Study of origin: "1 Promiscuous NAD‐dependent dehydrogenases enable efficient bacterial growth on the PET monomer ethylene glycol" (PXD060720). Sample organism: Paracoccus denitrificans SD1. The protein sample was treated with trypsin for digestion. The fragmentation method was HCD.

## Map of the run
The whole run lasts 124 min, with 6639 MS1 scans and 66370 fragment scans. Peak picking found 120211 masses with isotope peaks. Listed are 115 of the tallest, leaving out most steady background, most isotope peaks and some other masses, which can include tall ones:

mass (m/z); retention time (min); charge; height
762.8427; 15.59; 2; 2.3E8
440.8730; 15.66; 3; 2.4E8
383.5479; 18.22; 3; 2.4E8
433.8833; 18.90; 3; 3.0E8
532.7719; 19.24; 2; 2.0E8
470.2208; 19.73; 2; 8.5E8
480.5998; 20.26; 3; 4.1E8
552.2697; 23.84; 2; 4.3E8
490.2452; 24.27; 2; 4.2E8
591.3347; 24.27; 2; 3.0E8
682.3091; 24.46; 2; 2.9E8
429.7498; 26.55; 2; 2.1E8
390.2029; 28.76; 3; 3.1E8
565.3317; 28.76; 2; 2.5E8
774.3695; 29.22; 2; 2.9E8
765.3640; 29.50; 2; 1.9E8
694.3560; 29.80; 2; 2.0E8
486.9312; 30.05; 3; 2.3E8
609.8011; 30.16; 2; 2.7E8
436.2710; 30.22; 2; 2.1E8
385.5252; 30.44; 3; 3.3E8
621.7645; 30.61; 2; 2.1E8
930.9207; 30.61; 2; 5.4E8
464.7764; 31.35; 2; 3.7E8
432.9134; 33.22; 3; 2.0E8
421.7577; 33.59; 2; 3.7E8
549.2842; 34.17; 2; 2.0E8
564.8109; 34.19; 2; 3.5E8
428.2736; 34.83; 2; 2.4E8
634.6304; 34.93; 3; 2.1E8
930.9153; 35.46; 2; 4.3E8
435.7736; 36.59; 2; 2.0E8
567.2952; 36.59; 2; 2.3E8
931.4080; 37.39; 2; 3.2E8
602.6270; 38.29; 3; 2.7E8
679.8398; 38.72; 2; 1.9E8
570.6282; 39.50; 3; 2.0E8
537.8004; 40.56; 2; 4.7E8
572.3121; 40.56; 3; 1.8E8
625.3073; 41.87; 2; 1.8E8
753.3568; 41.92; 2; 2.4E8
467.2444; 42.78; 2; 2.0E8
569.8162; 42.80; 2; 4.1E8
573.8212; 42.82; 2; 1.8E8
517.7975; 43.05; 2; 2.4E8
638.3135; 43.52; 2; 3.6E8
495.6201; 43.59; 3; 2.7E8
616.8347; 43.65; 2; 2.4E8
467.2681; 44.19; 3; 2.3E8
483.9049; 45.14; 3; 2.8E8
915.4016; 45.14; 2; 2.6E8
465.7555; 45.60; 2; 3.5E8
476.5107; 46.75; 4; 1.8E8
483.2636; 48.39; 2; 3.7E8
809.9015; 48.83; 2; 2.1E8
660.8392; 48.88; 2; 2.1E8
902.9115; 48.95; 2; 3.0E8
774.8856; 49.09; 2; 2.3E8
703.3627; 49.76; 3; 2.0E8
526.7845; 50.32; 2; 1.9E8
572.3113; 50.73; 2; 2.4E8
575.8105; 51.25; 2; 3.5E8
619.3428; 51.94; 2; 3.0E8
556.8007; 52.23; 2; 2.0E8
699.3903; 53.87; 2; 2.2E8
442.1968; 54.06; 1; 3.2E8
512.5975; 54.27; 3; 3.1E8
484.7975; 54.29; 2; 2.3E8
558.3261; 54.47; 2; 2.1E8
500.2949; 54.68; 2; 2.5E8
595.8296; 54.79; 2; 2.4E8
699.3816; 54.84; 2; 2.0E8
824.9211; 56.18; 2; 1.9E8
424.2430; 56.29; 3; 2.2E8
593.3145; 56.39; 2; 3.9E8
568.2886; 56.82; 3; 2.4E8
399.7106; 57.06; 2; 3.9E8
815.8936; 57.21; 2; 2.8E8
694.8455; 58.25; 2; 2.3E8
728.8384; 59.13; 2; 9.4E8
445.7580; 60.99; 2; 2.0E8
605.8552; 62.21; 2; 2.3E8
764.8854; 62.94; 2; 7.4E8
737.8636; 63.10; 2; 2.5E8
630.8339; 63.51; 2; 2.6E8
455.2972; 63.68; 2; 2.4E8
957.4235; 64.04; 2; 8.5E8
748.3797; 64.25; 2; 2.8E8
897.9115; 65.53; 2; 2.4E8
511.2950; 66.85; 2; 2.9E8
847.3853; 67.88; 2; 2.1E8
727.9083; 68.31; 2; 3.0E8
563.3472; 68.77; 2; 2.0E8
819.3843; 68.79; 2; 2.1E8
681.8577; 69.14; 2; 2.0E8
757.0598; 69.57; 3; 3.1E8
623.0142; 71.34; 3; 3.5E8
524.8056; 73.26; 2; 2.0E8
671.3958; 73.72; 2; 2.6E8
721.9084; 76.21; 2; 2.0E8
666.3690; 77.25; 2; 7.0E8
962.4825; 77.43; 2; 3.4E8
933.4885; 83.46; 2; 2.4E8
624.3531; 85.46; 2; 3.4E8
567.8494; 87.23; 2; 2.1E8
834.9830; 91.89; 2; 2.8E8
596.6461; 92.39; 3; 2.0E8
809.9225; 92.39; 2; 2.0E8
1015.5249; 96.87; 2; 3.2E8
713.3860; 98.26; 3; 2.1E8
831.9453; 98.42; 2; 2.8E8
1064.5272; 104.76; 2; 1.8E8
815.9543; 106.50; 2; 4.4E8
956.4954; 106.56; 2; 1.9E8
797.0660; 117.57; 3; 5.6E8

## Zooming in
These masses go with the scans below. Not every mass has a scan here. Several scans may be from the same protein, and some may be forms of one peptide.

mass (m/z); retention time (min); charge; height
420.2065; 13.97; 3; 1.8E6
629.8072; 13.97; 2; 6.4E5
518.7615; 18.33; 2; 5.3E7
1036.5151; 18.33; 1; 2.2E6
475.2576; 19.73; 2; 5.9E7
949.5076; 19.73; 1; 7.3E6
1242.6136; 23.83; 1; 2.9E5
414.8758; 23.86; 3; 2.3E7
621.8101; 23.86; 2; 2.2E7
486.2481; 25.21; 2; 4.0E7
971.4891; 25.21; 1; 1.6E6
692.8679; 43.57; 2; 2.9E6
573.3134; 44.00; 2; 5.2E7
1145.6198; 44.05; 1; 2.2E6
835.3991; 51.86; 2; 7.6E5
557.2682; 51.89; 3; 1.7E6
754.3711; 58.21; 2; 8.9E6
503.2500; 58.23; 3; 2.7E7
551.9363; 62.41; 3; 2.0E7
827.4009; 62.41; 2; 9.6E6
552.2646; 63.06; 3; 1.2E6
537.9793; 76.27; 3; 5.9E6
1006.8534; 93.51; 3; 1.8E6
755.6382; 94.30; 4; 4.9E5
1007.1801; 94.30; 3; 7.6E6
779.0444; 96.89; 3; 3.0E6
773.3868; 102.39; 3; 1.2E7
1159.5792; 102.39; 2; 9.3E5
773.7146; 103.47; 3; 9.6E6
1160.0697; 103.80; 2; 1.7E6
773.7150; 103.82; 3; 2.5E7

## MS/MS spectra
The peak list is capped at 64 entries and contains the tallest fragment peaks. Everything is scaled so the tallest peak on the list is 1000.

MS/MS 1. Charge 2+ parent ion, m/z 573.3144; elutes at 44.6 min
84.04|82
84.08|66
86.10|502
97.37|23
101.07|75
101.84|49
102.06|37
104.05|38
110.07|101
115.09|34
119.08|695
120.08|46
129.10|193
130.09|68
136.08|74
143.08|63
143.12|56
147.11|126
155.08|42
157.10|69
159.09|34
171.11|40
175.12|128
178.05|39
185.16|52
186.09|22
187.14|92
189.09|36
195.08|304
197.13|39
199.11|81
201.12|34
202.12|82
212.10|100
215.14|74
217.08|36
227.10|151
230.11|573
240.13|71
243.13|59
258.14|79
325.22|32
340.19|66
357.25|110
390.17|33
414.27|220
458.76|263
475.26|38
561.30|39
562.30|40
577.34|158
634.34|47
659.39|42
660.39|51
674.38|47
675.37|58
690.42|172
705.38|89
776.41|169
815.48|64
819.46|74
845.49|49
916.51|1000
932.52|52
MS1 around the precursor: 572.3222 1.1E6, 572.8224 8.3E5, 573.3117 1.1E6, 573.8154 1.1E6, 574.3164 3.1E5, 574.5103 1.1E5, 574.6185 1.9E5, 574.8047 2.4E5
Proposed peptide: TQPELYGPLK
Estimated probability: 99%
Source protein: ErfK/YbiS/YcfS/YnhG family protein (Pden_0807, A1B075)
Identified fragments: imm(E-18) = 84.04; imm(K-17) = 84.08; imm(L/I) = 86.10; imm(Q) = 101.07; imm(E) = 102.06; y1-18 = 129.10; y1-17 = 130.09; imm(Y) = 136.08; y1 = 147.11; int GP = 155.08; int PE-28 = 199.11; a2 = 202.12; b2-18 = 212.10; int EL-28 = 215.14; int PE = 227.10; b2 = 230.11; int EL = 243.13; int PEL = 340.19; y3 = 357.25; y4 = 414.27; y8^2+ = 458.76; y5 = 577.34; y6 = 690.42; y7 = 819.46; y8 = 916.51

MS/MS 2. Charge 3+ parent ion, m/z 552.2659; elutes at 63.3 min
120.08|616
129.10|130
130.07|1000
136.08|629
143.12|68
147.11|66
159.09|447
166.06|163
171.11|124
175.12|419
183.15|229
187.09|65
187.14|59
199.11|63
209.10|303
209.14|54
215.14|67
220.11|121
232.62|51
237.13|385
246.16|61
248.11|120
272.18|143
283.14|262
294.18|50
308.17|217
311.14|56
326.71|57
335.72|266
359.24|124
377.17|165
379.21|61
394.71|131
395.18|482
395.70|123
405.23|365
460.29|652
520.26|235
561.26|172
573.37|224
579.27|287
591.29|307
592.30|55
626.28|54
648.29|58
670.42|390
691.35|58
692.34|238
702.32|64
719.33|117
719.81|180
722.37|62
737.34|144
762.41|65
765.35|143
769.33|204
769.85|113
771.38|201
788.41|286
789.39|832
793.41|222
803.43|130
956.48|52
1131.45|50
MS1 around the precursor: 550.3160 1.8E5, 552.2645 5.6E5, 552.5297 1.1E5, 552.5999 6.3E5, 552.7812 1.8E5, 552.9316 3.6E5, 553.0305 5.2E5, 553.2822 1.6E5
Proposed peptide: HAWPSWTPTAN[+0.9840]MVR
Estimated probability: 99%
Source protein: ErfK/YbiS/YcfS/YnhG family protein (Pden_0807, A1B075)
Identified fragments: imm(W) = 159.09; y1 = 175.12; b2 = 209.10; b3-18 = 377.17; b3 = 395.18; y3 = 405.23; y4 = 520.26; b5-18 = 561.26; b5 = 579.27; y5 = 591.29; y6 = 692.34; b6 = 765.35; y7-18 = 771.38; y7 = 789.39

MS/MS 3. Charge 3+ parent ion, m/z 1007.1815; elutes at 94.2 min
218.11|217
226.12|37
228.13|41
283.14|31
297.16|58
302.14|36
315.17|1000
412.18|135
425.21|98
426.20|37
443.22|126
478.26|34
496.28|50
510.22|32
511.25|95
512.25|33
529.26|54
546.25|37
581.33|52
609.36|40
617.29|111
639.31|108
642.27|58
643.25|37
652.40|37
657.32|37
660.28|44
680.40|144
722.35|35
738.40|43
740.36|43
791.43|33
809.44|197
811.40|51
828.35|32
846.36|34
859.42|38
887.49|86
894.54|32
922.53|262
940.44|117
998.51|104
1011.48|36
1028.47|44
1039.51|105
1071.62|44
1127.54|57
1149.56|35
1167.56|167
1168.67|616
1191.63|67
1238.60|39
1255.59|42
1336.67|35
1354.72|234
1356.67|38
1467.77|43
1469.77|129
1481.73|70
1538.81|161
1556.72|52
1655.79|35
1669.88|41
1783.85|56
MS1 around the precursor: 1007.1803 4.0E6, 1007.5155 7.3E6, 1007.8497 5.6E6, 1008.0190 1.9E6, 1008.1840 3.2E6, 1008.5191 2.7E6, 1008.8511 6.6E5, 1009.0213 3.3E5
Proposed peptide: ALEGPLVELPN[+0.9840]GYLAPAGGEVQTAEVQPAQ
Estimated probability: 85%
Source protein: ErfK/YbiS/YcfS/YnhG family protein (Pden_0807, A1B075)
Identified fragments: y2 = 218.11; int QP = 226.12; int VQ = 228.13; int PAGG = 283.14; y3-18 = 297.16; int TAE = 302.14; y3 = 315.17; int PAGGE = 412.18; y4-18 = 425.21; y4-17 = 426.20; y4 = 443.22; int PAGGEV = 511.25; int PN[+0.9840]GYL = 546.25; b6 = 581.33; int PN[+0.9840]GYLA = 617.29; a7 = 652.40; b7 = 680.40; b8-18 = 791.43; b8 = 809.44; b9 = 922.53; b12 = 1191.63; y12-18 = 1238.60; b13-18 = 1336.67; b14 = 1467.77; y15 = 1481.73; b15 = 1538.81

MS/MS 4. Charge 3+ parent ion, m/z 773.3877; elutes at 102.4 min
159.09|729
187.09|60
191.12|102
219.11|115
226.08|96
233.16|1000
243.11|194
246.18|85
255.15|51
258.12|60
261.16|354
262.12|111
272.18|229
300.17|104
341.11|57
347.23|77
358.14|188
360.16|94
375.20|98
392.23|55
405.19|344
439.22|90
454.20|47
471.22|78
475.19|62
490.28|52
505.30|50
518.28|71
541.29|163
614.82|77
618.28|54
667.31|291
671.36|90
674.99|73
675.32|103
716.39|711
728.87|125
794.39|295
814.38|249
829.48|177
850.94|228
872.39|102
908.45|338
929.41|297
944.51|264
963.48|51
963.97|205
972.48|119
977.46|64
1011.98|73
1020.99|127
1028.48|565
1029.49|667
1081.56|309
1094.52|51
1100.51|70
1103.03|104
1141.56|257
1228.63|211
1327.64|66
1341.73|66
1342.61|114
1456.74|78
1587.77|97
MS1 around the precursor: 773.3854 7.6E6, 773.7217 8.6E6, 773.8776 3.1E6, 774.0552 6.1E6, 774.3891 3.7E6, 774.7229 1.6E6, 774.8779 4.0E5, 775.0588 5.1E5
Proposed peptide: LFNQDIMDLFHDIPNGTTVK
Estimated probability: 99%
Source protein: ErfK/YbiS/YcfS/YnhG family protein (Pden_0807, A1B075)
Identified fragments: a2 = 233.16; int NQ = 243.11; y2 = 246.18; b2 = 261.16; int FN = 262.12; y3 = 347.23; int NQD = 358.14; b3 = 375.20; int NQDI = 471.22; int DIMD = 475.19; y5 = 505.30; y10^2+ = 541.29; y11^2+ = 614.82; b5 = 618.28; y12^2+ = 671.36; y7 = 716.39; y13^2+ = 728.87; y14^2+ = 794.39; y8 = 829.48; y15^2+ = 850.94; y16^2+ = 908.45; y9 = 944.51; y17-18^2+ = 963.48; y17-17^2+ = 963.97; y17^2+ = 972.48; b17-18^2+ = 977.46; y18-17^2+ = 1020.99; b18-17^2+ = 1028.48; y18^2+ = 1029.49; y10 = 1081.56; y19-17^2+ = 1094.52; y19^2+ = 1103.03; y11 = 1228.63; y12 = 1341.73; y13 = 1456.74; y14 = 1587.77
Apparently also in the isolation window: FAWIVDFPMYEK (2+), giving b2 = 219.11; b3 = 405.19; y3 = 439.22; b4 = 518.28; y5 = 667.31; y6 = 814.38; y7 = 929.41; y9 = 1141.56; y10 = 1327.64

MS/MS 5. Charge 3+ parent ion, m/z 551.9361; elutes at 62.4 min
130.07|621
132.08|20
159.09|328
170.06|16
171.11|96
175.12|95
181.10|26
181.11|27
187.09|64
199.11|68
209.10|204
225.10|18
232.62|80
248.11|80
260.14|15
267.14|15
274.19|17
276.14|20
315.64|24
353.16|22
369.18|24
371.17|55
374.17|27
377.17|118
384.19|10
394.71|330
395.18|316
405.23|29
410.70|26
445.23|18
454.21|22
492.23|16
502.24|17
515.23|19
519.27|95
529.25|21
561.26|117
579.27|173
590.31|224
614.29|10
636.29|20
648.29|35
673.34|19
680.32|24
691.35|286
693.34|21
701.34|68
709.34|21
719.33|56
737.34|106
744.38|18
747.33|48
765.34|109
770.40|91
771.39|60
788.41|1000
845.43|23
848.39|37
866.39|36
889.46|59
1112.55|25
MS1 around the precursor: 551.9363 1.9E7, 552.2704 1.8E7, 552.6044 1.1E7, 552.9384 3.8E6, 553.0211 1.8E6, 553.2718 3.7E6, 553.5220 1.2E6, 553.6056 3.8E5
Compared with scan 2, the neutral mass is about 0.99 Da lighter. The peaks in common include that scan's b2, b3, b5, b6, y1 and y3. Moved by the same mass: scan 2's y4 to 519.27, y5 to 590.31, y6 to 691.35, y7 to 788.41.
Proposed peptide: HAWPSWTPTANMVR
Estimated probability: 99%
Source protein: ErfK/YbiS/YcfS/YnhG family protein (Pden_0807, A1B075)
Identified fragments: imm(W) = 159.09; int TP-28 = 171.11; y1 = 175.12; int TP-18 = 181.10; a2 = 181.11; int TP = 199.11; b2 = 209.10; y4^2+ = 260.14; y2 = 274.19; int WPS-18 = 353.16; int WPS = 371.17; b6-18^2+ = 374.17; b3-18 = 377.17; int PTAN = 384.19; y7^2+ = 394.71; b3 = 395.18; y3 = 405.23; y8^2+ = 445.23; b4 = 492.23; y4-17 = 502.24; int PTANM = 515.23; y4 = 519.27; b5-18 = 561.26; b5 = 579.27; y5 = 590.31; int PTANMV = 614.29; y6-18 = 673.34; y6 = 691.35; b6-18 = 747.33; b6 = 765.34; y7-18 = 770.40; y7-17 = 771.39; y7 = 788.41; b7-18 = 848.39; b7 = 866.39; y8 = 889.46

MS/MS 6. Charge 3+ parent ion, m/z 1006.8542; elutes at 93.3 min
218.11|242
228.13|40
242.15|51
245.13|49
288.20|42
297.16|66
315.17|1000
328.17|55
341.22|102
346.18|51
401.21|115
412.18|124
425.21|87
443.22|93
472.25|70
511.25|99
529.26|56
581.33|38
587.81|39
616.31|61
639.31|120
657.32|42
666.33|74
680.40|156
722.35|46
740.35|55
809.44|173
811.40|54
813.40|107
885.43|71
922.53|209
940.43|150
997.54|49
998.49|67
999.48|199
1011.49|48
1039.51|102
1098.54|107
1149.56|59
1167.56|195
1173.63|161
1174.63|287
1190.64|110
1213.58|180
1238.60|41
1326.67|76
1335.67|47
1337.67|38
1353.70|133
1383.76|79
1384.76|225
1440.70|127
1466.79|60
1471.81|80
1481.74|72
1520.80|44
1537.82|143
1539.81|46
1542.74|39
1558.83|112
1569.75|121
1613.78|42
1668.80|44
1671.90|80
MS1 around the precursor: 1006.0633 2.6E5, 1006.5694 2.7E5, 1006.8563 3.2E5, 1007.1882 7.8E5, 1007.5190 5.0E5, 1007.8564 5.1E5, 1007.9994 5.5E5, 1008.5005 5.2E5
Relative to scan 3, this peptide measures about 0.98 Da lighter. The peaks in common include that scan's b6, b7, b8, b9, y2, y3, y4 and y15. Moved by the same mass: that scan's b12 to 1190.64, b14 to 1466.79, b15 to 1537.82.
Proposed peptide: ALEGPLVELPNGYLAPAGGEVQTAEVQPAQ
Estimated probability: 90%
Source protein: ErfK/YbiS/YcfS/YnhG family protein (Pden_0807, A1B075)
Identified fragments: y2 = 218.11; y3-18 = 297.16; y3 = 315.17; int PAGGE = 412.18; y4-18 = 425.21; y4 = 443.22; int PAGGEV = 511.25; b6 = 581.33; int PNGYLA = 616.31; b7 = 680.40; b8 = 809.44; b9 = 922.53; b12-17 = 1173.63; b12 = 1190.64; y12-18 = 1238.60; b13-18 = 1335.67; b13 = 1353.70; b14 = 1466.79; y15 = 1481.74; b15-17 = 1520.80; b15 = 1537.82

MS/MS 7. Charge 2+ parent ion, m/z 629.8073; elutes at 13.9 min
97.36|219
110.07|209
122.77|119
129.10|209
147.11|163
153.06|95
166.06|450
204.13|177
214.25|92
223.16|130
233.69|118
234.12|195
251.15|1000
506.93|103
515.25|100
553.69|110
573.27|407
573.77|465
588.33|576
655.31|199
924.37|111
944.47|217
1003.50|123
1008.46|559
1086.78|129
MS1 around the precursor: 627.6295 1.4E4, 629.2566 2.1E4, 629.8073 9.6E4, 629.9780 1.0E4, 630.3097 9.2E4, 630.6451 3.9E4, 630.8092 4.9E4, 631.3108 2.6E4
Proposed peptide: IHGTM[+15.9949]DPSSIGK
Estimated probability: 90%
Source protein: ErfK/YbiS/YcfS/YnhG family protein (Pden_0807, A1B075)
Identified fragments: imm(H) = 110.07; y1-18 = 129.10; y1 = 147.11; y2 = 204.13; a2 = 223.16; b2 = 251.15; y11^2+ = 573.27; y11^2+ isotope = 573.77; y6 = 588.33; y10-64 = 944.47; y10 = 1008.46

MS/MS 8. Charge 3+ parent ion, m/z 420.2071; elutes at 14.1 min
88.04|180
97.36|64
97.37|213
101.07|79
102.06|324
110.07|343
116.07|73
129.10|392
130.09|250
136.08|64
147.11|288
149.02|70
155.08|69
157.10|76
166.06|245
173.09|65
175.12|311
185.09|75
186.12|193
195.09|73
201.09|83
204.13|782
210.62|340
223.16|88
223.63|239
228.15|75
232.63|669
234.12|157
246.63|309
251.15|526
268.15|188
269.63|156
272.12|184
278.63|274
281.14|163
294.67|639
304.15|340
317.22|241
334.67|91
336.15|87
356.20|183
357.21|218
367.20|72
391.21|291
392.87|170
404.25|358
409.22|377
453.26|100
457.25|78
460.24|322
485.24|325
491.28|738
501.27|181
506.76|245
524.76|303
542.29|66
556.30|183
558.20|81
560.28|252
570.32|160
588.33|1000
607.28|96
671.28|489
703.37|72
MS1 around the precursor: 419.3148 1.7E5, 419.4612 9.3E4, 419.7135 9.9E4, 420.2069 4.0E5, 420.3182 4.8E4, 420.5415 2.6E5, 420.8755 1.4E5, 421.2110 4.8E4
The same neutral mass as scan 7, in a different charge state and at about the same time. The peaks in common include scan 7's b2, y1, y2 and y6.
Proposed peptide: IHGTM[+15.9949]DPSSIGK
Estimated probability: 99%
Source protein: ErfK/YbiS/YcfS/YnhG family protein (Pden_0807, A1B075)
Identified fragments: imm(D) = 88.04; imm(H) = 110.07; y1-18 = 129.10; y1-17 = 130.09; y1 = 147.11; int PS-28 = 157.10; int PS = 185.09; y2-18 = 186.12; int HG = 195.09; y2 = 204.13; a2 = 223.16; b2 = 251.15; b5-18^2+ = 269.63; int PSS = 272.12; b5^2+ = 278.63; y6^2+ = 294.67; y3 = 317.22; b6^2+ = 336.15; b4-18 = 391.21; y4 = 404.25; b4 = 409.22; y5 = 491.28; y6-18 = 570.32; y6 = 588.33; b6-64 = 607.28; b6 = 671.28; y7 = 703.37

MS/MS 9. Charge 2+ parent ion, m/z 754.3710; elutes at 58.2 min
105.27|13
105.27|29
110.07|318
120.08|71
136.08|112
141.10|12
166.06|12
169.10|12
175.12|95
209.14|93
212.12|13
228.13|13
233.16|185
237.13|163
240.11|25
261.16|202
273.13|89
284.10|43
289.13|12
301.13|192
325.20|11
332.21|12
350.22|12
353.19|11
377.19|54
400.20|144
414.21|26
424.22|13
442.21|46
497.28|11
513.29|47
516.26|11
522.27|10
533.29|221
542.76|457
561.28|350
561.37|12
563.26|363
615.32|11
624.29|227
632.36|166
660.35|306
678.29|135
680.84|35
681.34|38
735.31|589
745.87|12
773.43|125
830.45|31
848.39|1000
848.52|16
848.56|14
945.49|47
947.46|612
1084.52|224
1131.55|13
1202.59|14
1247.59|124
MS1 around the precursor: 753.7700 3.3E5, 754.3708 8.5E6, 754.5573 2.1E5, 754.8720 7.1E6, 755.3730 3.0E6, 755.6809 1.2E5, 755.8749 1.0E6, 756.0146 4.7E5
Proposed peptide: FLYHVLGN[+0.9840]GEAMR
Estimated probability: 99%
Source protein: ErfK/YbiS/YcfS/YnhG family protein (Pden_0807, A1B075)
Identified fragments: imm(H) = 110.07; imm(F) = 120.08; imm(Y) = 136.08; y1 = 175.12; int HV-28 = 209.14; a2 = 233.16; int HV = 237.13; b2 = 261.16; int YH-28 = 273.13; y2-17 = 289.13; int YH = 301.13; int HVL = 350.22; y3 = 377.19; int YHV = 400.20; int LYH = 414.21; b3 = 424.22; a4 = 533.29; y10^2+ = 542.76; b4 = 561.28; y5 = 563.26; y11^2+ = 624.29; a5 = 632.36; b5 = 660.35; y6 = 678.29; y12^2+ = 680.84; y12^2+ isotope = 681.34; y7 = 735.31; b6 = 773.43; b7 = 830.45; y8 = 848.39; b8 = 945.49; y9 = 947.46; y10 = 1084.52; b10 = 1131.55; b11 = 1202.59; y11 = 1247.59

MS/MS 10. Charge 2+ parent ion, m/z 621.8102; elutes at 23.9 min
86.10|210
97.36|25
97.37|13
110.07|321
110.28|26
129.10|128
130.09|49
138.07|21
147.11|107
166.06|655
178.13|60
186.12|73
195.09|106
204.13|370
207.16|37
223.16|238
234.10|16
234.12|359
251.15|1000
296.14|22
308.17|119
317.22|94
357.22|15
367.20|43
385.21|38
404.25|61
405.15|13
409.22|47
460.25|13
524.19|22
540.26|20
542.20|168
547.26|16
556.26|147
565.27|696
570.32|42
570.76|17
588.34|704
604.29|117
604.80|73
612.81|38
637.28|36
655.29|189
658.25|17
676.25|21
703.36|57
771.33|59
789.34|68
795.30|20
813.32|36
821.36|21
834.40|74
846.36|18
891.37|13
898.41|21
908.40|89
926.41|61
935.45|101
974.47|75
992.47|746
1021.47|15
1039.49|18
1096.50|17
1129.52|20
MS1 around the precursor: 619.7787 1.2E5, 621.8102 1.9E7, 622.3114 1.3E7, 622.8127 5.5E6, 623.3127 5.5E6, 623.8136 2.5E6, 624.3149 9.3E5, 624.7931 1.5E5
Compared with scan 8, the neutral mass is about 15.99 Da lighter. The peaks in common include that scan's b2, b4, y1, y2, y3, y4, y6 and y7. Shifted by that mass: scan 8's b6 to 655.29.
Proposed peptide: IHGTMDPSSIGK
Estimated probability: 99%
Source protein: ErfK/YbiS/YcfS/YnhG family protein (Pden_0807, A1B075)
Identified fragments: imm(L/I) = 86.10; imm(H) = 110.07; y1-18 = 129.10; y1-17 = 130.09; y1 = 147.11; y2-18 = 186.12; int HG = 195.09; y2 = 204.13; a2 = 223.16; b2 = 251.15; int HGT = 296.14; b3 = 308.17; y3 = 317.22; int PSSI = 385.21; y4 = 404.25; int GTMD = 405.15; b4 = 409.22; b5 = 540.26; y11-18^2+ = 556.26; y11^2+ = 565.27; y6-18 = 570.32; y6 = 588.34; prec-18^2+ = 612.81; b6-18 = 637.28; b6 = 655.29; y7 = 703.36; b8-18 = 821.36; y8 = 834.40; a9 = 898.41; b9-18 = 908.40; b9 = 926.41; y9 = 935.45; y10-18 = 974.47; y10 = 992.47; b10-18 = 1021.47; b10 = 1039.49; b11 = 1096.50; y11 = 1129.52

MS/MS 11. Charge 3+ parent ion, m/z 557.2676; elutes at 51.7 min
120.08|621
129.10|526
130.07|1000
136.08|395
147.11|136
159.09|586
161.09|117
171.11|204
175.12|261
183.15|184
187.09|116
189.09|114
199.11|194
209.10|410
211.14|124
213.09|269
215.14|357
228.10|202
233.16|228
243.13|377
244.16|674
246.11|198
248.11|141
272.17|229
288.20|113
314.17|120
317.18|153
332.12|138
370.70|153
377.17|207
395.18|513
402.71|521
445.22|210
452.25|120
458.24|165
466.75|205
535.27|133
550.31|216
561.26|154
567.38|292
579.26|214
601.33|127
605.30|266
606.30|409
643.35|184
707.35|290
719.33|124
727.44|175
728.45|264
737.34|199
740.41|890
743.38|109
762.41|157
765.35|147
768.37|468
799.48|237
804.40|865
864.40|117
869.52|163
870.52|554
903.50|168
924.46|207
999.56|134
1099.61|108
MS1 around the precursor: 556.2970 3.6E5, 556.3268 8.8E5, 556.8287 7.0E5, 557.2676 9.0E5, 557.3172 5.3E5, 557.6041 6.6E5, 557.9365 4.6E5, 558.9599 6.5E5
Compared with scan 5, the neutral mass is about 15.99 Da heavier. Recurring here: that scan's b2, b3, b5, b6 and y1. Shifted by that mass, divided by the ion's charge: that scan's y4 to 535.27, y5 to 606.30, y6 to 707.35, y7 to 804.40, y7^2+ to 402.71.
Proposed peptide: HAWPSWTPTANM[+15.9949]VR
Estimated probability: 99%
Source protein: ErfK/YbiS/YcfS/YnhG family protein (Pden_0807, A1B075)
Identified fragments: imm(W) = 159.09; y1 = 175.12; b3-18^2+ = 189.09; b2 = 209.10; y7-64^2+ = 370.70; b3-18 = 377.17; b3 = 395.18; y7^2+ = 402.71; y4 = 535.27; b5-18 = 561.26; b5 = 579.26; y5 = 606.30; y6 = 707.35; y7-64 = 740.41; b6 = 765.35; y7 = 804.40

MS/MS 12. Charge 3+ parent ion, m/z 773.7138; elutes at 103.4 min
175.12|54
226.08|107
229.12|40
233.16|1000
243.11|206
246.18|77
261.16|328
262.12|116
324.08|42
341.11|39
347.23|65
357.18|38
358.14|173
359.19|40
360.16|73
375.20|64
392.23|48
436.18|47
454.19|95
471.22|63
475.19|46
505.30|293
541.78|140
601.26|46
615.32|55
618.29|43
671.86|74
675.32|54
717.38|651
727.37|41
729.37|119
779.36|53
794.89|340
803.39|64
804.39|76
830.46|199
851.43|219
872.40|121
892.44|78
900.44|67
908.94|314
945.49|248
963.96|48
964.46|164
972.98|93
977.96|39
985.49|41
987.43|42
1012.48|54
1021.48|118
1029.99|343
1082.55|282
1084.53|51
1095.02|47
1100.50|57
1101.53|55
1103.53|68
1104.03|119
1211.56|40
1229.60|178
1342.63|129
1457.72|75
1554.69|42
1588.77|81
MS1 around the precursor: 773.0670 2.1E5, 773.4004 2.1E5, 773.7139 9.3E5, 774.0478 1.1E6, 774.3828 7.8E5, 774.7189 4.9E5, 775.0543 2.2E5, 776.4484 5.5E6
Compared with scan 4, this peptide measures about 0.98 Da heavier. Recurring here: scan 4's b2, b3, b5, y2, y3 and y5. Moved by the same mass, divided by the ion's charge: that scan's y7 to 717.38, y8 to 830.46, y9 to 945.49, y10 to 1082.55, y10^2+ to 541.78.
Proposed peptide: LFNQDIMDLFHDIPN[+0.9840]GTTVK
Estimated probability: 98%
Source protein: ErfK/YbiS/YcfS/YnhG family protein (Pden_0807, A1B075)
Identified fragments: int DI = 229.12; a2 = 233.16; int NQ = 243.11; y2 = 246.18; b2 = 261.16; int FN = 262.12; y3 = 347.23; int QDI = 357.18; int NQD = 358.14; y7^2+ = 359.19; int DIM = 360.16; b3 = 375.20; int NQDI = 471.22; int DIMD = 475.19; y5 = 505.30; y10^2+ = 541.78; b5-17 = 601.26; y11^2+ = 615.32; b5 = 618.29; y12^2+ = 671.86; y7 = 717.38; y13^2+ = 729.37; y14^2+ = 794.89; y8 = 830.46; y15^2+ = 851.43; y16-17^2+ = 900.44; y16^2+ = 908.94; y9 = 945.49; y17-18^2+ = 963.96; y17-17^2+ = 964.46; y17^2+ = 972.98; b17-18^2+ = 977.96; y18-17^2+ = 1021.48; y18^2+ = 1029.99; y10 = 1082.55; y19-17^2+ = 1095.02; y19^2+ = 1103.53; y19^2+ isotope = 1104.03; y11 = 1229.60; y13 = 1457.72; y14 = 1588.77

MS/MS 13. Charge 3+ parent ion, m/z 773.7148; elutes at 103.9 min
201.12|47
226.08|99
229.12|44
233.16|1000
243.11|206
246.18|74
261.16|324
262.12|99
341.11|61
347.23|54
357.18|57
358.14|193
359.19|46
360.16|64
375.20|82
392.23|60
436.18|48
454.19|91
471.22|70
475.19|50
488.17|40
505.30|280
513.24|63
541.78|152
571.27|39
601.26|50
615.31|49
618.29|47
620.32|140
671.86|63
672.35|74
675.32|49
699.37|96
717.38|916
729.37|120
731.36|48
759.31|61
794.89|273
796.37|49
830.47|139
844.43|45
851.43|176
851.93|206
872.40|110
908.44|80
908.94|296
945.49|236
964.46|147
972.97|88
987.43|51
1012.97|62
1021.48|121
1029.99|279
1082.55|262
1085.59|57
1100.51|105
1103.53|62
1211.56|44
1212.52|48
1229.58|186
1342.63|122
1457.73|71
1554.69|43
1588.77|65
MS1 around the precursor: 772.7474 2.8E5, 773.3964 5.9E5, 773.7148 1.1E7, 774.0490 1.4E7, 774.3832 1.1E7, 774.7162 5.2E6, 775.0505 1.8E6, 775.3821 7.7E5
Same precursor as scan 12. The peaks in common include scan 12's y13^2+, y14, y14^2+, y15^2+, y16^2+, y17^2+, y18^2+ and y19^2+.
Proposed peptide: LFNQDIMDLFHDIPN[+0.9840]GTTVK
Estimated probability: 99%
Source protein: ErfK/YbiS/YcfS/YnhG family protein (Pden_0807, A1B075)
Identified fragments: int TV = 201.12; int DI = 229.12; a2 = 233.16; int NQ = 243.11; y2 = 246.18; b2 = 261.16; int FN = 262.12; y3 = 347.23; int QDI = 357.18; int NQD = 358.14; y7^2+ = 359.19; int DIM = 360.16; b3 = 375.20; int NQDI = 471.22; int DIMD = 475.19; y5 = 505.30; int DLFH = 513.24; y10^2+ = 541.78; int PN[+0.9840]GTTV = 571.27; b5-17 = 601.26; y11^2+ = 615.31; b5 = 618.29; y6 = 620.32; y12^2+ = 671.86; y12^2+ isotope = 672.35; y7-18 = 699.37; y7 = 717.38; y13^2+ = 729.37; y14^2+ = 794.89; y8 = 830.47; y15^2+ = 851.43; y15^2+ isotope = 851.93; y16^2+ = 908.94; y9 = 945.49; y17-17^2+ = 964.46; y17^2+ = 972.97; y18-17^2+ = 1021.48; y18^2+ = 1029.99; y10 = 1082.55; y19^2+ = 1103.53; y13 = 1457.73; y14 = 1588.77

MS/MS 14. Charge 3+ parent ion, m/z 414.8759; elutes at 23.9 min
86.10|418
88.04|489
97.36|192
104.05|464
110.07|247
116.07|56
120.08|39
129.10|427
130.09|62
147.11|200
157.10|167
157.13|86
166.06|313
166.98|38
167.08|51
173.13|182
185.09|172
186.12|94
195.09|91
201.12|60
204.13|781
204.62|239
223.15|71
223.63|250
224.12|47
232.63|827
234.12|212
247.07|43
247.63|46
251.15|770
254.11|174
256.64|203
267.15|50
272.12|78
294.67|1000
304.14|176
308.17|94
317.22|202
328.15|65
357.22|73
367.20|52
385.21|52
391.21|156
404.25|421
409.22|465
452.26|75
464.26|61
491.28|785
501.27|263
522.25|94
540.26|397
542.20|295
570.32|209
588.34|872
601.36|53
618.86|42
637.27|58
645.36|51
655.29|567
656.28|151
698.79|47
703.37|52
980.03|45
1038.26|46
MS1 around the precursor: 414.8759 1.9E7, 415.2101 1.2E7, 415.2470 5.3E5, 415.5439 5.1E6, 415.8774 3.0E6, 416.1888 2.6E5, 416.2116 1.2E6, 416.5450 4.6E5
Same neutral mass as scan 10, at another charge and at about the same time. Shared peaks include scan 10's b5, b6, y1, y2, y3, y4, y6 and y7.
Proposed peptide: IHGTMDPSSIGK
Estimated probability: 99%
Source protein: ErfK/YbiS/YcfS/YnhG family protein (Pden_0807, A1B075)
Identified fragments: imm(L/I) = 86.10; imm(D) = 88.04; imm(M) = 104.05; imm(H) = 110.07; y1-18 = 129.10; y1-17 = 130.09; y1 = 147.11; int PS-28 = 157.10; int PS-18 = 167.08; int PS = 185.09; y2-18 = 186.12; int HG = 195.09; y2 = 204.13; a2 = 223.15; int MD = 247.07; b2 = 251.15; int PSS-18 = 254.11; int PSS = 272.12; y6^2+ = 294.67; b3 = 308.17; y3 = 317.22; b6^2+ = 328.15; int PSSI = 385.21; b4-18 = 391.21; y4 = 404.25; b4 = 409.22; y5 = 491.28; b5-18 = 522.25; b5 = 540.26; y6-18 = 570.32; y6 = 588.34; b6 = 655.29; y7 = 703.37

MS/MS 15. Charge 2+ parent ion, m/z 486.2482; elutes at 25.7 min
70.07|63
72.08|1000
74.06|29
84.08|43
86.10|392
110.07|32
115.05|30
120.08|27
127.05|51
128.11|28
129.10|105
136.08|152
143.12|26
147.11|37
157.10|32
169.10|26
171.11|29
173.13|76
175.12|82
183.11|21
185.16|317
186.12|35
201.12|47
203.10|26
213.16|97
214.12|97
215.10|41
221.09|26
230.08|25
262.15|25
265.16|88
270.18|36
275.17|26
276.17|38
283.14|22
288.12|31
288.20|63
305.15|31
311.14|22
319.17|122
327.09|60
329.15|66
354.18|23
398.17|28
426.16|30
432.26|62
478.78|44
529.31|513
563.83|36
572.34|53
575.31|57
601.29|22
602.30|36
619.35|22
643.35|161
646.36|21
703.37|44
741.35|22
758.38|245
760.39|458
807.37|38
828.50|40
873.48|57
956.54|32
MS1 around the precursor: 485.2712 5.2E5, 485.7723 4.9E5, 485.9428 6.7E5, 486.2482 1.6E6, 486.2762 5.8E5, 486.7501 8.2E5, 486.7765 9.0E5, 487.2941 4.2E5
Proposed peptide: GGVDNPLGSR
Estimated probability: 99%
Source protein: ErfK/YbiS/YcfS/YnhG family protein (Pden_0807, A1B075)
Identified fragments: imm(P) = 70.07; imm(V) = 72.08; imm(L/I) = 86.10; b2 = 115.05; int GV-28 = 129.10; int LG-28 = 143.12; int GV = 157.10; int LG = 171.11; y1 = 175.12; a3 = 186.12; b3 = 214.12; int VD = 215.10; int DN = 230.08; y2 = 262.15; y5^2+ = 265.16; b4-18 = 311.14; y3 = 319.17; b4 = 329.15; b5-17 = 426.16; y4 = 432.26; y5 = 529.31; y6 = 643.35; y7-17 = 741.35; y7 = 758.38
Apparently also in the isolation window: VLGGAGIETR (2+), giving b2 = 213.16; b3 = 270.18; y2 = 276.17; y5 = 575.31; y7 = 703.37; y8 = 760.39; y9 = 873.48

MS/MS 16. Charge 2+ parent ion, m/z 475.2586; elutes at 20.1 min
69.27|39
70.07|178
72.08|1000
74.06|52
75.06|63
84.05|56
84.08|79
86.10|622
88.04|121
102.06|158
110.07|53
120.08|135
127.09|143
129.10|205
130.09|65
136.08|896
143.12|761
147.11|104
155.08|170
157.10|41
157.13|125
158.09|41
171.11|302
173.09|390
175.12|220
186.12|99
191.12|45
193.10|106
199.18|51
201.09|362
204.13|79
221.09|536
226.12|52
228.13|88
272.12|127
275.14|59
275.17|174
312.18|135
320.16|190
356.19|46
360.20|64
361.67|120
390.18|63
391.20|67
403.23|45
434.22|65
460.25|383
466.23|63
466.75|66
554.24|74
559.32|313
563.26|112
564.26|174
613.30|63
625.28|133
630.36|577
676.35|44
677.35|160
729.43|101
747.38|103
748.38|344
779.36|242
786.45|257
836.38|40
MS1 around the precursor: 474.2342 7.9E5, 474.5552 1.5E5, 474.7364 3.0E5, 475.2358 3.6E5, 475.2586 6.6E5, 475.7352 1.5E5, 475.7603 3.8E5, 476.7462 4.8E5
Proposed peptide: YGVAVGQAGK
Estimated probability: 99%
Source protein: ErfK/YbiS/YcfS/YnhG family protein (Pden_0807, A1B075)
Identified fragments: imm(V) = 72.08; imm(Q-17) = 84.05; imm(K-17) = 84.08; y1-18 = 129.10; y1-17 = 130.09; imm(Y) = 136.08; int VA-28 = 143.12; y1 = 147.11; int GV = 157.10; int VA = 171.11; y2-18 = 186.12; a2 = 193.10; y2 = 204.13; b2 = 221.09; int GVA = 228.13; y3 = 275.17; b3 = 320.16; int AVGQ = 356.19; b4 = 391.20; y4 = 403.23; y5 = 460.25; prec-17^2+ = 466.75; y6 = 559.32; y7 = 630.36; y8 = 729.43; y9 = 786.45
Apparently also in the isolation window: AEAIEQMR (2+), giving y1 = 175.12; b2 = 201.09; b3 = 272.12; y3 = 434.22; y4 = 563.26; y5 = 676.35; y6 = 747.38

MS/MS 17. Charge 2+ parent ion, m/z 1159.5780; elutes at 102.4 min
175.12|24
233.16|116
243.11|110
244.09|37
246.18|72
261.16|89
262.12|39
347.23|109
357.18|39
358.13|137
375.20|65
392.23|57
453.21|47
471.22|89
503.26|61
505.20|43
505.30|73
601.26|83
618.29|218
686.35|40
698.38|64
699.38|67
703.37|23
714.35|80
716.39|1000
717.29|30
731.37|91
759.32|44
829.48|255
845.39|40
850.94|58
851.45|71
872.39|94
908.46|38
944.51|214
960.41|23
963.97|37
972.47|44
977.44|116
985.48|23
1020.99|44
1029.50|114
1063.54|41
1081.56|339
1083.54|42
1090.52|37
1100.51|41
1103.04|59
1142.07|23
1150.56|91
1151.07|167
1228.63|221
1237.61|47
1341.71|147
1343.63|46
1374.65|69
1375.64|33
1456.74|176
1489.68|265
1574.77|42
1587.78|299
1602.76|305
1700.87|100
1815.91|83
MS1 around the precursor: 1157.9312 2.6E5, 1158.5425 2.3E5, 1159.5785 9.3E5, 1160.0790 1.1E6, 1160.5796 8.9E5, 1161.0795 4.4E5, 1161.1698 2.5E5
The same neutral mass as scan 4, in a different charge state and at about the same time. Shared peaks include scan 4's y12, y13, y14, y15^2+, y16^2+, y17^2+, y18^2+ and y19^2+.
Proposed peptide: LFNQDIMDLFHDIPNGTTVK
Estimated probability: 99%
Source protein: ErfK/YbiS/YcfS/YnhG family protein (Pden_0807, A1B075)
Identified fragments: a2 = 233.16; int NQ = 243.11; int QD = 244.09; y2 = 246.18; b2 = 261.16; int FN = 262.12; y3 = 347.23; int QDI = 357.18; int NQD = 358.13; b3 = 375.20; int NQDI = 471.22; b4 = 503.26; int FNQD = 505.20; y5 = 505.30; b5-17 = 601.26; b5 = 618.29; y7-18 = 698.38; b6-17 = 714.35; y7 = 716.39; b6 = 731.37; y8 = 829.48; b7-17 = 845.39; y15^2+ = 850.94; y15^2+ isotope = 851.45; y16^2+ = 908.46; y9 = 944.51; b8-17 = 960.41; y17-17^2+ = 963.97; y17^2+ = 972.47; b8 = 977.44; y18-17^2+ = 1020.99; y18^2+ = 1029.50; y10-18 = 1063.54; y10 = 1081.56; b9 = 1090.52; y19^2+ = 1103.04; prec-18^2+ = 1150.56; prec-17^2+ = 1151.07; y11 = 1228.63; b10 = 1237.61; y12 = 1341.71; b11 = 1374.65; y13 = 1456.74; b12 = 1489.68; a13 = 1574.77; y14 = 1587.78; b13 = 1602.76; y15 = 1700.87; y16 = 1815.91

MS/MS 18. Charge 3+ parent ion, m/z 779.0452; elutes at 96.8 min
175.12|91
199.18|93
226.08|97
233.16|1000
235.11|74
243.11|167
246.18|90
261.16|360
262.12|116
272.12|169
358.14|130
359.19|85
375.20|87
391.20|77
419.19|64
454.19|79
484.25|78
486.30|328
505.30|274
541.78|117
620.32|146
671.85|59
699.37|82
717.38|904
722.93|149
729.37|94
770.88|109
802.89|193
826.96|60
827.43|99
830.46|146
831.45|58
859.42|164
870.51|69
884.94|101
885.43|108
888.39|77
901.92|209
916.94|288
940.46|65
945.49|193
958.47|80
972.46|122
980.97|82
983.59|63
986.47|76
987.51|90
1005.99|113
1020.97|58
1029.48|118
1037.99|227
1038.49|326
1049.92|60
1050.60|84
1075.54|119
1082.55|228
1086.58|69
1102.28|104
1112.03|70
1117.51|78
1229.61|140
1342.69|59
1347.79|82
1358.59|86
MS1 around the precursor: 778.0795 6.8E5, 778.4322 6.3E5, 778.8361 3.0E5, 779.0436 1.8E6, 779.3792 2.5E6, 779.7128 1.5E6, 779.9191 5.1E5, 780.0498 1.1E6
Compared with scan 13, the neutral mass is about 15.99 Da heavier. The peaks in common include that scan's y7, y7^2+, y8, y9, y10, y10^2+, y12^2+ and y13^2+. Moved by the same mass, divided by the ion's charge: that scan's y14^2+ to 802.89, y15^2+ to 859.42, y16^2+ to 916.94, y17^2+ to 980.97, y18^2+ to 1037.99.
Proposed peptide: LFNQDIM[+15.9949]DLFHDIPN[+0.9840]GTTVK
Estimated probability: 99%
Source protein: ErfK/YbiS/YcfS/YnhG family protein (Pden_0807, A1B075)
Identified fragments: a2 = 233.16; int NQ = 243.11; y2 = 246.18; b2 = 261.16; int FN = 262.12; int NQD = 358.14; y7^2+ = 359.19; b3 = 375.20; y5 = 505.30; y10^2+ = 541.78; y6 = 620.32; y12^2+ = 671.85; y7-18 = 699.37; y7 = 717.38; y13^2+ = 729.37; y14^2+ = 802.89; y8 = 830.46; y15^2+ = 859.42; y16-64^2+ = 884.94; y16^2+ = 916.94; y9 = 945.49; y17-17^2+ = 972.46; y17^2+ = 980.97; y18-64^2+ = 1005.99; y18-17^2+ = 1029.48; y18^2+ = 1037.99; y18^2+ isotope = 1038.49; y10 = 1082.55; y11 = 1229.61; y12 = 1342.69

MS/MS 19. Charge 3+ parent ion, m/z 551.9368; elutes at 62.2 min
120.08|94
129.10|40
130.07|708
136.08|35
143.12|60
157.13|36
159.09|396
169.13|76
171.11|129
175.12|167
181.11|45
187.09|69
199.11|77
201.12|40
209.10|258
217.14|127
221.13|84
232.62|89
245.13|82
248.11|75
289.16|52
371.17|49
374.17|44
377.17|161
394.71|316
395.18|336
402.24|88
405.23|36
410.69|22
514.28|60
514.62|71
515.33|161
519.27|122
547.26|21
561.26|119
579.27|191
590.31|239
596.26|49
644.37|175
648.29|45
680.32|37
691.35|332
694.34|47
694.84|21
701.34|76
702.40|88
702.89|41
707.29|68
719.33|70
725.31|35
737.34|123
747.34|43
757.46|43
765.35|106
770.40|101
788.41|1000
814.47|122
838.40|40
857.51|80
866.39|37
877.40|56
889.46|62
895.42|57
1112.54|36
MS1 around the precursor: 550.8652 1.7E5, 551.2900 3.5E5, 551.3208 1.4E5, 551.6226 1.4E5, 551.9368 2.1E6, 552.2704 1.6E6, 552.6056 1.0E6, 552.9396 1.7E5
Same precursor as scan 5 and at about the same time. Shared peaks include scan 5's y1, y3, y4, y5, y6, y7, y7^2+ and y8.
Proposed peptide: HAWPSWTPTANMVR
Estimated probability: 99%
Source protein: ErfK/YbiS/YcfS/YnhG family protein (Pden_0807, A1B075)
Identified fragments: imm(W) = 159.09; int TP-28 = 171.11; y1 = 175.12; a2 = 181.11; int TP = 199.11; b2 = 209.10; int WPS = 371.17; b6-18^2+ = 374.17; b3-18 = 377.17; y7^2+ = 394.71; b3 = 395.18; y3 = 405.23; y4 = 519.27; b5-18 = 561.26; b5 = 579.27; y5 = 590.31; y6 = 691.35; b6-18 = 747.34; b6 = 765.35; y7-18 = 770.40; y7 = 788.41; a7 = 838.40; b7 = 866.39; y8 = 889.46

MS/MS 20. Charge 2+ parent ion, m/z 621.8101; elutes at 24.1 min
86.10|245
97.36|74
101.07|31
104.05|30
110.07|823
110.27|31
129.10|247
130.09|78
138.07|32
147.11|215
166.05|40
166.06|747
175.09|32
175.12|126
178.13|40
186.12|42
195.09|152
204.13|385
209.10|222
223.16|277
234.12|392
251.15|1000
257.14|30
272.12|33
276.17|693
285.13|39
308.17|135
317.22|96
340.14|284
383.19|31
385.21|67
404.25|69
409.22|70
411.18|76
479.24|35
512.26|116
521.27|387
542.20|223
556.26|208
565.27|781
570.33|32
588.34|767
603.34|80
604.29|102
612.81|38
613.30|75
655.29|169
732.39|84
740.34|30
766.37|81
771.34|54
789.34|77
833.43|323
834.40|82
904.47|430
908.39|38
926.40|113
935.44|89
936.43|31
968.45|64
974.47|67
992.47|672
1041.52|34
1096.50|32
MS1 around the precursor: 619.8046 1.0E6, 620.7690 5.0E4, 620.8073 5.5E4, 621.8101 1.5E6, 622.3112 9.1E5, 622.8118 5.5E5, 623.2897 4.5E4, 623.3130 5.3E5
The same precursor as scan 10 and at about the same time. Shared peaks include scan 10's y2, y3, y4, y6, y8, y9, y10 and y11^2+.
Proposed peptide: IHGTMDPSSIGK
Estimated probability: 99%
Source protein: ErfK/YbiS/YcfS/YnhG family protein (Pden_0807, A1B075)
Identified fragments: imm(L/I) = 86.10; imm(M) = 104.05; imm(H) = 110.07; y1-18 = 129.10; y1-17 = 130.09; y1 = 147.11; y2-18 = 186.12; int HG = 195.09; y2 = 204.13; a2 = 223.16; b2 = 251.15; int PSS = 272.12; b3 = 308.17; y3 = 317.22; int PSSI = 385.21; y4 = 404.25; b4 = 409.22; b8-18^2+ = 411.18; y11-18^2+ = 556.26; y11^2+ = 565.27; y6-18 = 570.33; y6 = 588.34; prec-18^2+ = 612.81; prec-17^2+ = 613.30; b6 = 655.29; y8 = 834.40; b9-18 = 908.39; b9 = 926.40; y9 = 935.44; y10-18 = 974.47; y10 = 992.47; b11 = 1096.50
Apparently also in the isolation window: MAHATEVLDTR (2+), giving y1 = 175.12; y2 = 276.17; b3 = 340.14; y5 = 603.34; y6 = 732.39; b7 = 740.34; y7 = 833.43; y8 = 904.47; b9 = 968.45

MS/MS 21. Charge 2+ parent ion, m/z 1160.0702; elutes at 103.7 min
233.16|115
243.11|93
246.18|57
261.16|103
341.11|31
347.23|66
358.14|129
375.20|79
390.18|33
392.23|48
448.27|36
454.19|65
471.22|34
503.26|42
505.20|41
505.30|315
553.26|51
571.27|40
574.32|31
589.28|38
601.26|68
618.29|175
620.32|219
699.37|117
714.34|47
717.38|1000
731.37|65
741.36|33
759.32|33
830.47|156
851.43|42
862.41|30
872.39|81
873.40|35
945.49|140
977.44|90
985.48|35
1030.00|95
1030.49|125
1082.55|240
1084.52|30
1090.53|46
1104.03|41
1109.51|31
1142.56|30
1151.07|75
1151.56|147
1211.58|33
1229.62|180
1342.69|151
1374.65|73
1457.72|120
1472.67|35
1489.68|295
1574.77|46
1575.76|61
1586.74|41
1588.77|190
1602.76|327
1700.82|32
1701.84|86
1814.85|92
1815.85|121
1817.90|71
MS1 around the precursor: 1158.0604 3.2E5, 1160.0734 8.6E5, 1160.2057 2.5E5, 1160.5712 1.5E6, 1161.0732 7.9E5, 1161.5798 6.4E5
The same neutral mass as scan 13, at another charge and at about the same time. The peaks in common include scan 13's y6, y7, y8, y9, y10, y13, y14 and y15^2+.
Proposed peptide: LFNQDIMDLFHDIPN[+0.9840]GTTVK
Estimated probability: 99%
Source protein: ErfK/YbiS/YcfS/YnhG family protein (Pden_0807, A1B075)
Identified fragments: a2 = 233.16; int NQ = 243.11; y2 = 246.18; b2 = 261.16; y3 = 347.23; int NQD = 358.14; b3 = 375.20; int FNQ = 390.18; y4 = 448.27; int NQDI = 471.22; b4 = 503.26; int FNQD = 505.20; y5 = 505.30; int PN[+0.9840]GTTV = 571.27; b5-17 = 601.26; b5 = 618.29; y6 = 620.32; y7-18 = 699.37; b6-17 = 714.34; y7 = 717.38; b6 = 731.37; y8 = 830.47; y15^2+ = 851.43; b7 = 862.41; y9 = 945.49; b8 = 977.44; y10 = 1082.55; b9 = 1090.53; prec-18^2+ = 1151.07; prec-17^2+ = 1151.56; y11 = 1229.62; b11 = 1374.65; y13 = 1457.72; b12 = 1489.68; a13 = 1574.77; y14 = 1588.77; b13 = 1602.76; y15 = 1701.84; b15 = 1814.85; b15 isotope = 1815.85

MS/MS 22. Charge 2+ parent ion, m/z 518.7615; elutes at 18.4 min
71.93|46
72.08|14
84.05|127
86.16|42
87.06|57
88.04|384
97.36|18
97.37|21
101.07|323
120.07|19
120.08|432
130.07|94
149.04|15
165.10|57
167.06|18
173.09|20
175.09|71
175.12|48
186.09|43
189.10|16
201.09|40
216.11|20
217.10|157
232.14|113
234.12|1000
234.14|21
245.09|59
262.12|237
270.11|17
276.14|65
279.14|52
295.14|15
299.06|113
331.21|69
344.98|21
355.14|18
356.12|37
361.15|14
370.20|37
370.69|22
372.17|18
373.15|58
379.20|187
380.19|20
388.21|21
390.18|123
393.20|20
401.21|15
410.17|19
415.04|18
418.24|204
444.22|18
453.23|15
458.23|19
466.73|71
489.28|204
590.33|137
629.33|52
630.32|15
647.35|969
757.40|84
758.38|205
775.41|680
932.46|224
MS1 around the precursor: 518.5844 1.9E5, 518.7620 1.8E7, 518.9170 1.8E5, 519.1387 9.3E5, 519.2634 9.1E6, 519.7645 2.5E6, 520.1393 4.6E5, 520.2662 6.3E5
Proposed peptide: NFQGTASVGR
Estimated probability: 99%
Source protein: ErfK/YbiS/YcfS/YnhG family protein (Pden_0807, A1B075)
Identified fragments: imm(V) = 72.08; imm(Q-17) = 84.05; a1 = 87.06; imm(Q) = 101.07; imm(F) = 120.08; int TA = 173.09; y1 = 175.12; int QG = 186.09; y2 = 232.14; a2 = 234.12; b2-17 = 245.09; b2 = 262.12; int FQ = 276.14; y3 = 331.21; b3-18 = 372.17; b3-17 = 373.15; y8-18^2+ = 379.20; y8^2+ = 388.21; b3 = 390.18; y4-17 = 401.21; y4 = 418.24; y9-17^2+ = 453.23; y5 = 489.28; y6 = 590.33; y7-18 = 629.33; y7-17 = 630.32; y7 = 647.35; y8-18 = 757.40; y8-17 = 758.38; y8 = 775.41

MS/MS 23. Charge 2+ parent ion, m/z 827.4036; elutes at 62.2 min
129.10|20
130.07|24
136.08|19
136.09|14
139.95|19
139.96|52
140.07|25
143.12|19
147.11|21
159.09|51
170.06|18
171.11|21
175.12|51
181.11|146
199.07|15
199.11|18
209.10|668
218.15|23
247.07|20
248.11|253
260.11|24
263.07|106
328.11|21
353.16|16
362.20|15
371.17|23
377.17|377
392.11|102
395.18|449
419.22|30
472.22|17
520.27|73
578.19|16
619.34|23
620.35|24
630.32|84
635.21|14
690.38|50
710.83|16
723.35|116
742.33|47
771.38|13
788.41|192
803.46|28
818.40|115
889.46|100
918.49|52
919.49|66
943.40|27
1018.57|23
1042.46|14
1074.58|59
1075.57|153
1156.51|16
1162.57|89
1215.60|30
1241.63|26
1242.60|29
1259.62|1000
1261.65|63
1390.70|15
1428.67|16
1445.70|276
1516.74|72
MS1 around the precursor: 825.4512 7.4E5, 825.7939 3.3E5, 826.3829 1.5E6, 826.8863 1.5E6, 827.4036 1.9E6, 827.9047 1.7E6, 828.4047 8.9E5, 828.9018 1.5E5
Same neutral mass as scan 19, at another charge and at about the same time. Recurring here: scan 19's b2, b3, y1, y7 and y8.
Proposed peptide: HAWPSWTPTANMVR
Estimated probability: 99%
Source protein: ErfK/YbiS/YcfS/YnhG family protein (Pden_0807, A1B075)
Identified fragments: imm(W) = 159.09; int TP-28 = 171.11; y1 = 175.12; a2 = 181.11; int TP = 199.11; b2 = 209.10; int WPS-18 = 353.16; int WPS = 371.17; b3-18 = 377.17; b3 = 395.18; int PSWT = 472.22; y11^2+ = 630.32; y12^2+ = 723.35; y7-17 = 771.38; y7 = 788.41; prec-18^2+ = 818.40; y8 = 889.46; y10 = 1162.57; y11-17 = 1242.60; y11 = 1259.62; y12-17 = 1428.67; y12 = 1445.70; y13 = 1516.74
Apparently also in the isolation window: M[+15.9949]DEWGVDIAVTGSQK (2+), giving y1 = 147.11; b2 = 263.07; y3 = 362.20; b3 = 392.11; y4 = 419.22; y5 = 520.27; b4 = 578.19; y6 = 619.34; b5 = 635.21; y7 = 690.38; y8 = 803.46; y9 = 918.49; y11 = 1074.58

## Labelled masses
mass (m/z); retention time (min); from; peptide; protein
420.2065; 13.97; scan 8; IHGTM[+15.9949]DPSSIGK; ErfK/YbiS/YcfS/YnhG family protein (A1B075)
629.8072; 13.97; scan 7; IHGTM[+15.9949]DPSSIGK; ErfK/YbiS/YcfS/YnhG family protein (A1B075)
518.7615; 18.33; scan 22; NFQGTASVGR; ErfK/YbiS/YcfS/YnhG family protein (A1B075)
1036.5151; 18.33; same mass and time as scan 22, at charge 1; NFQGTASVGR; ErfK/YbiS/YcfS/YnhG family protein (A1B075)
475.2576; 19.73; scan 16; YGVAVGQAGK; ErfK/YbiS/YcfS/YnhG family protein (A1B075)
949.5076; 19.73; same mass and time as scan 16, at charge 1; YGVAVGQAGK; ErfK/YbiS/YcfS/YnhG family protein (A1B075)
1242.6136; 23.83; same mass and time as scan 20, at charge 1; IHGTMDPSSIGK; ErfK/YbiS/YcfS/YnhG family protein (A1B075)
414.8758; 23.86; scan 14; IHGTMDPSSIGK; ErfK/YbiS/YcfS/YnhG family protein (A1B075)
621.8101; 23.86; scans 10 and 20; IHGTMDPSSIGK; ErfK/YbiS/YcfS/YnhG family protein (A1B075)
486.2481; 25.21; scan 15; GGVDNPLGSR; ErfK/YbiS/YcfS/YnhG family protein (A1B075)
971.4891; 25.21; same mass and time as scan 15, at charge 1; GGVDNPLGSR; ErfK/YbiS/YcfS/YnhG family protein (A1B075)
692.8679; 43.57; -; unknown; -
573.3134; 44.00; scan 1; TQPELYGPLK; ErfK/YbiS/YcfS/YnhG family protein (A1B075)
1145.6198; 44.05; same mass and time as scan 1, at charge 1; TQPELYGPLK; ErfK/YbiS/YcfS/YnhG family protein (A1B075)
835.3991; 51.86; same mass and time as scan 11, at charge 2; HAWPSWTPTANM[+15.9949]VR; ErfK/YbiS/YcfS/YnhG family protein (A1B075)
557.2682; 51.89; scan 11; HAWPSWTPTANM[+15.9949]VR; ErfK/YbiS/YcfS/YnhG family protein (A1B075)
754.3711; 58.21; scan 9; FLYHVLGN[+0.9840]GEAMR; ErfK/YbiS/YcfS/YnhG family protein (A1B075)
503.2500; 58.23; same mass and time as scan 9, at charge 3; FLYHVLGN[+0.9840]GEAMR; ErfK/YbiS/YcfS/YnhG family protein (A1B075)
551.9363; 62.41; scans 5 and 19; HAWPSWTPTANMVR; ErfK/YbiS/YcfS/YnhG family protein (A1B075)
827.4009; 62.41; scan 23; HAWPSWTPTANMVR; ErfK/YbiS/YcfS/YnhG family protein (A1B075)
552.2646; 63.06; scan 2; HAWPSWTPTAN[+0.9840]MVR; ErfK/YbiS/YcfS/YnhG family protein (A1B075)
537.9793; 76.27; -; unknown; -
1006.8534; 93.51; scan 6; ALEGPLVELPNGYLAPAGGEVQTAEVQPAQ; ErfK/YbiS/YcfS/YnhG family protein (A1B075)
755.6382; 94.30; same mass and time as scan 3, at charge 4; ALEGPLVELPN[+0.9840]GYLAPAGGEVQTAEVQPAQ; ErfK/YbiS/YcfS/YnhG family protein (A1B075)
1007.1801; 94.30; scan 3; ALEGPLVELPN[+0.9840]GYLAPAGGEVQTAEVQPAQ; ErfK/YbiS/YcfS/YnhG family protein (A1B075)
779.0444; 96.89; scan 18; LFNQDIM[+15.9949]DLFHDIPN[+0.9840]GTTVK; ErfK/YbiS/YcfS/YnhG family protein (A1B075)
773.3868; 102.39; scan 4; LFNQDIMDLFHDIPNGTTVK; ErfK/YbiS/YcfS/YnhG family protein (A1B075)
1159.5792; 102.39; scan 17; LFNQDIMDLFHDIPNGTTVK; ErfK/YbiS/YcfS/YnhG family protein (A1B075)
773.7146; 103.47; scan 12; LFNQDIMDLFHDIPN[+0.9840]GTTVK; ErfK/YbiS/YcfS/YnhG family protein (A1B075)
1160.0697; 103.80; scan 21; LFNQDIMDLFHDIPN[+0.9840]GTTVK; ErfK/YbiS/YcfS/YnhG family protein (A1B075)
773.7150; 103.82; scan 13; LFNQDIMDLFHDIPN[+0.9840]GTTVK; ErfK/YbiS/YcfS/YnhG family protein (A1B075)

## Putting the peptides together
- Scans 1, 2, 3, 4, 5, 6, 7, 8, 9, 10, 11, 12, 13, 14, 15, 16, 17, 18, 19, 20, 21, 22 and 23: 9 peptides of ErfK/YbiS/YcfS/YnhG family protein (Pden_0807, A1B075). These scans cover residues 85-117, 119-142, 147-156, 171-182, 191-210 and 219-248 of its 248 residues.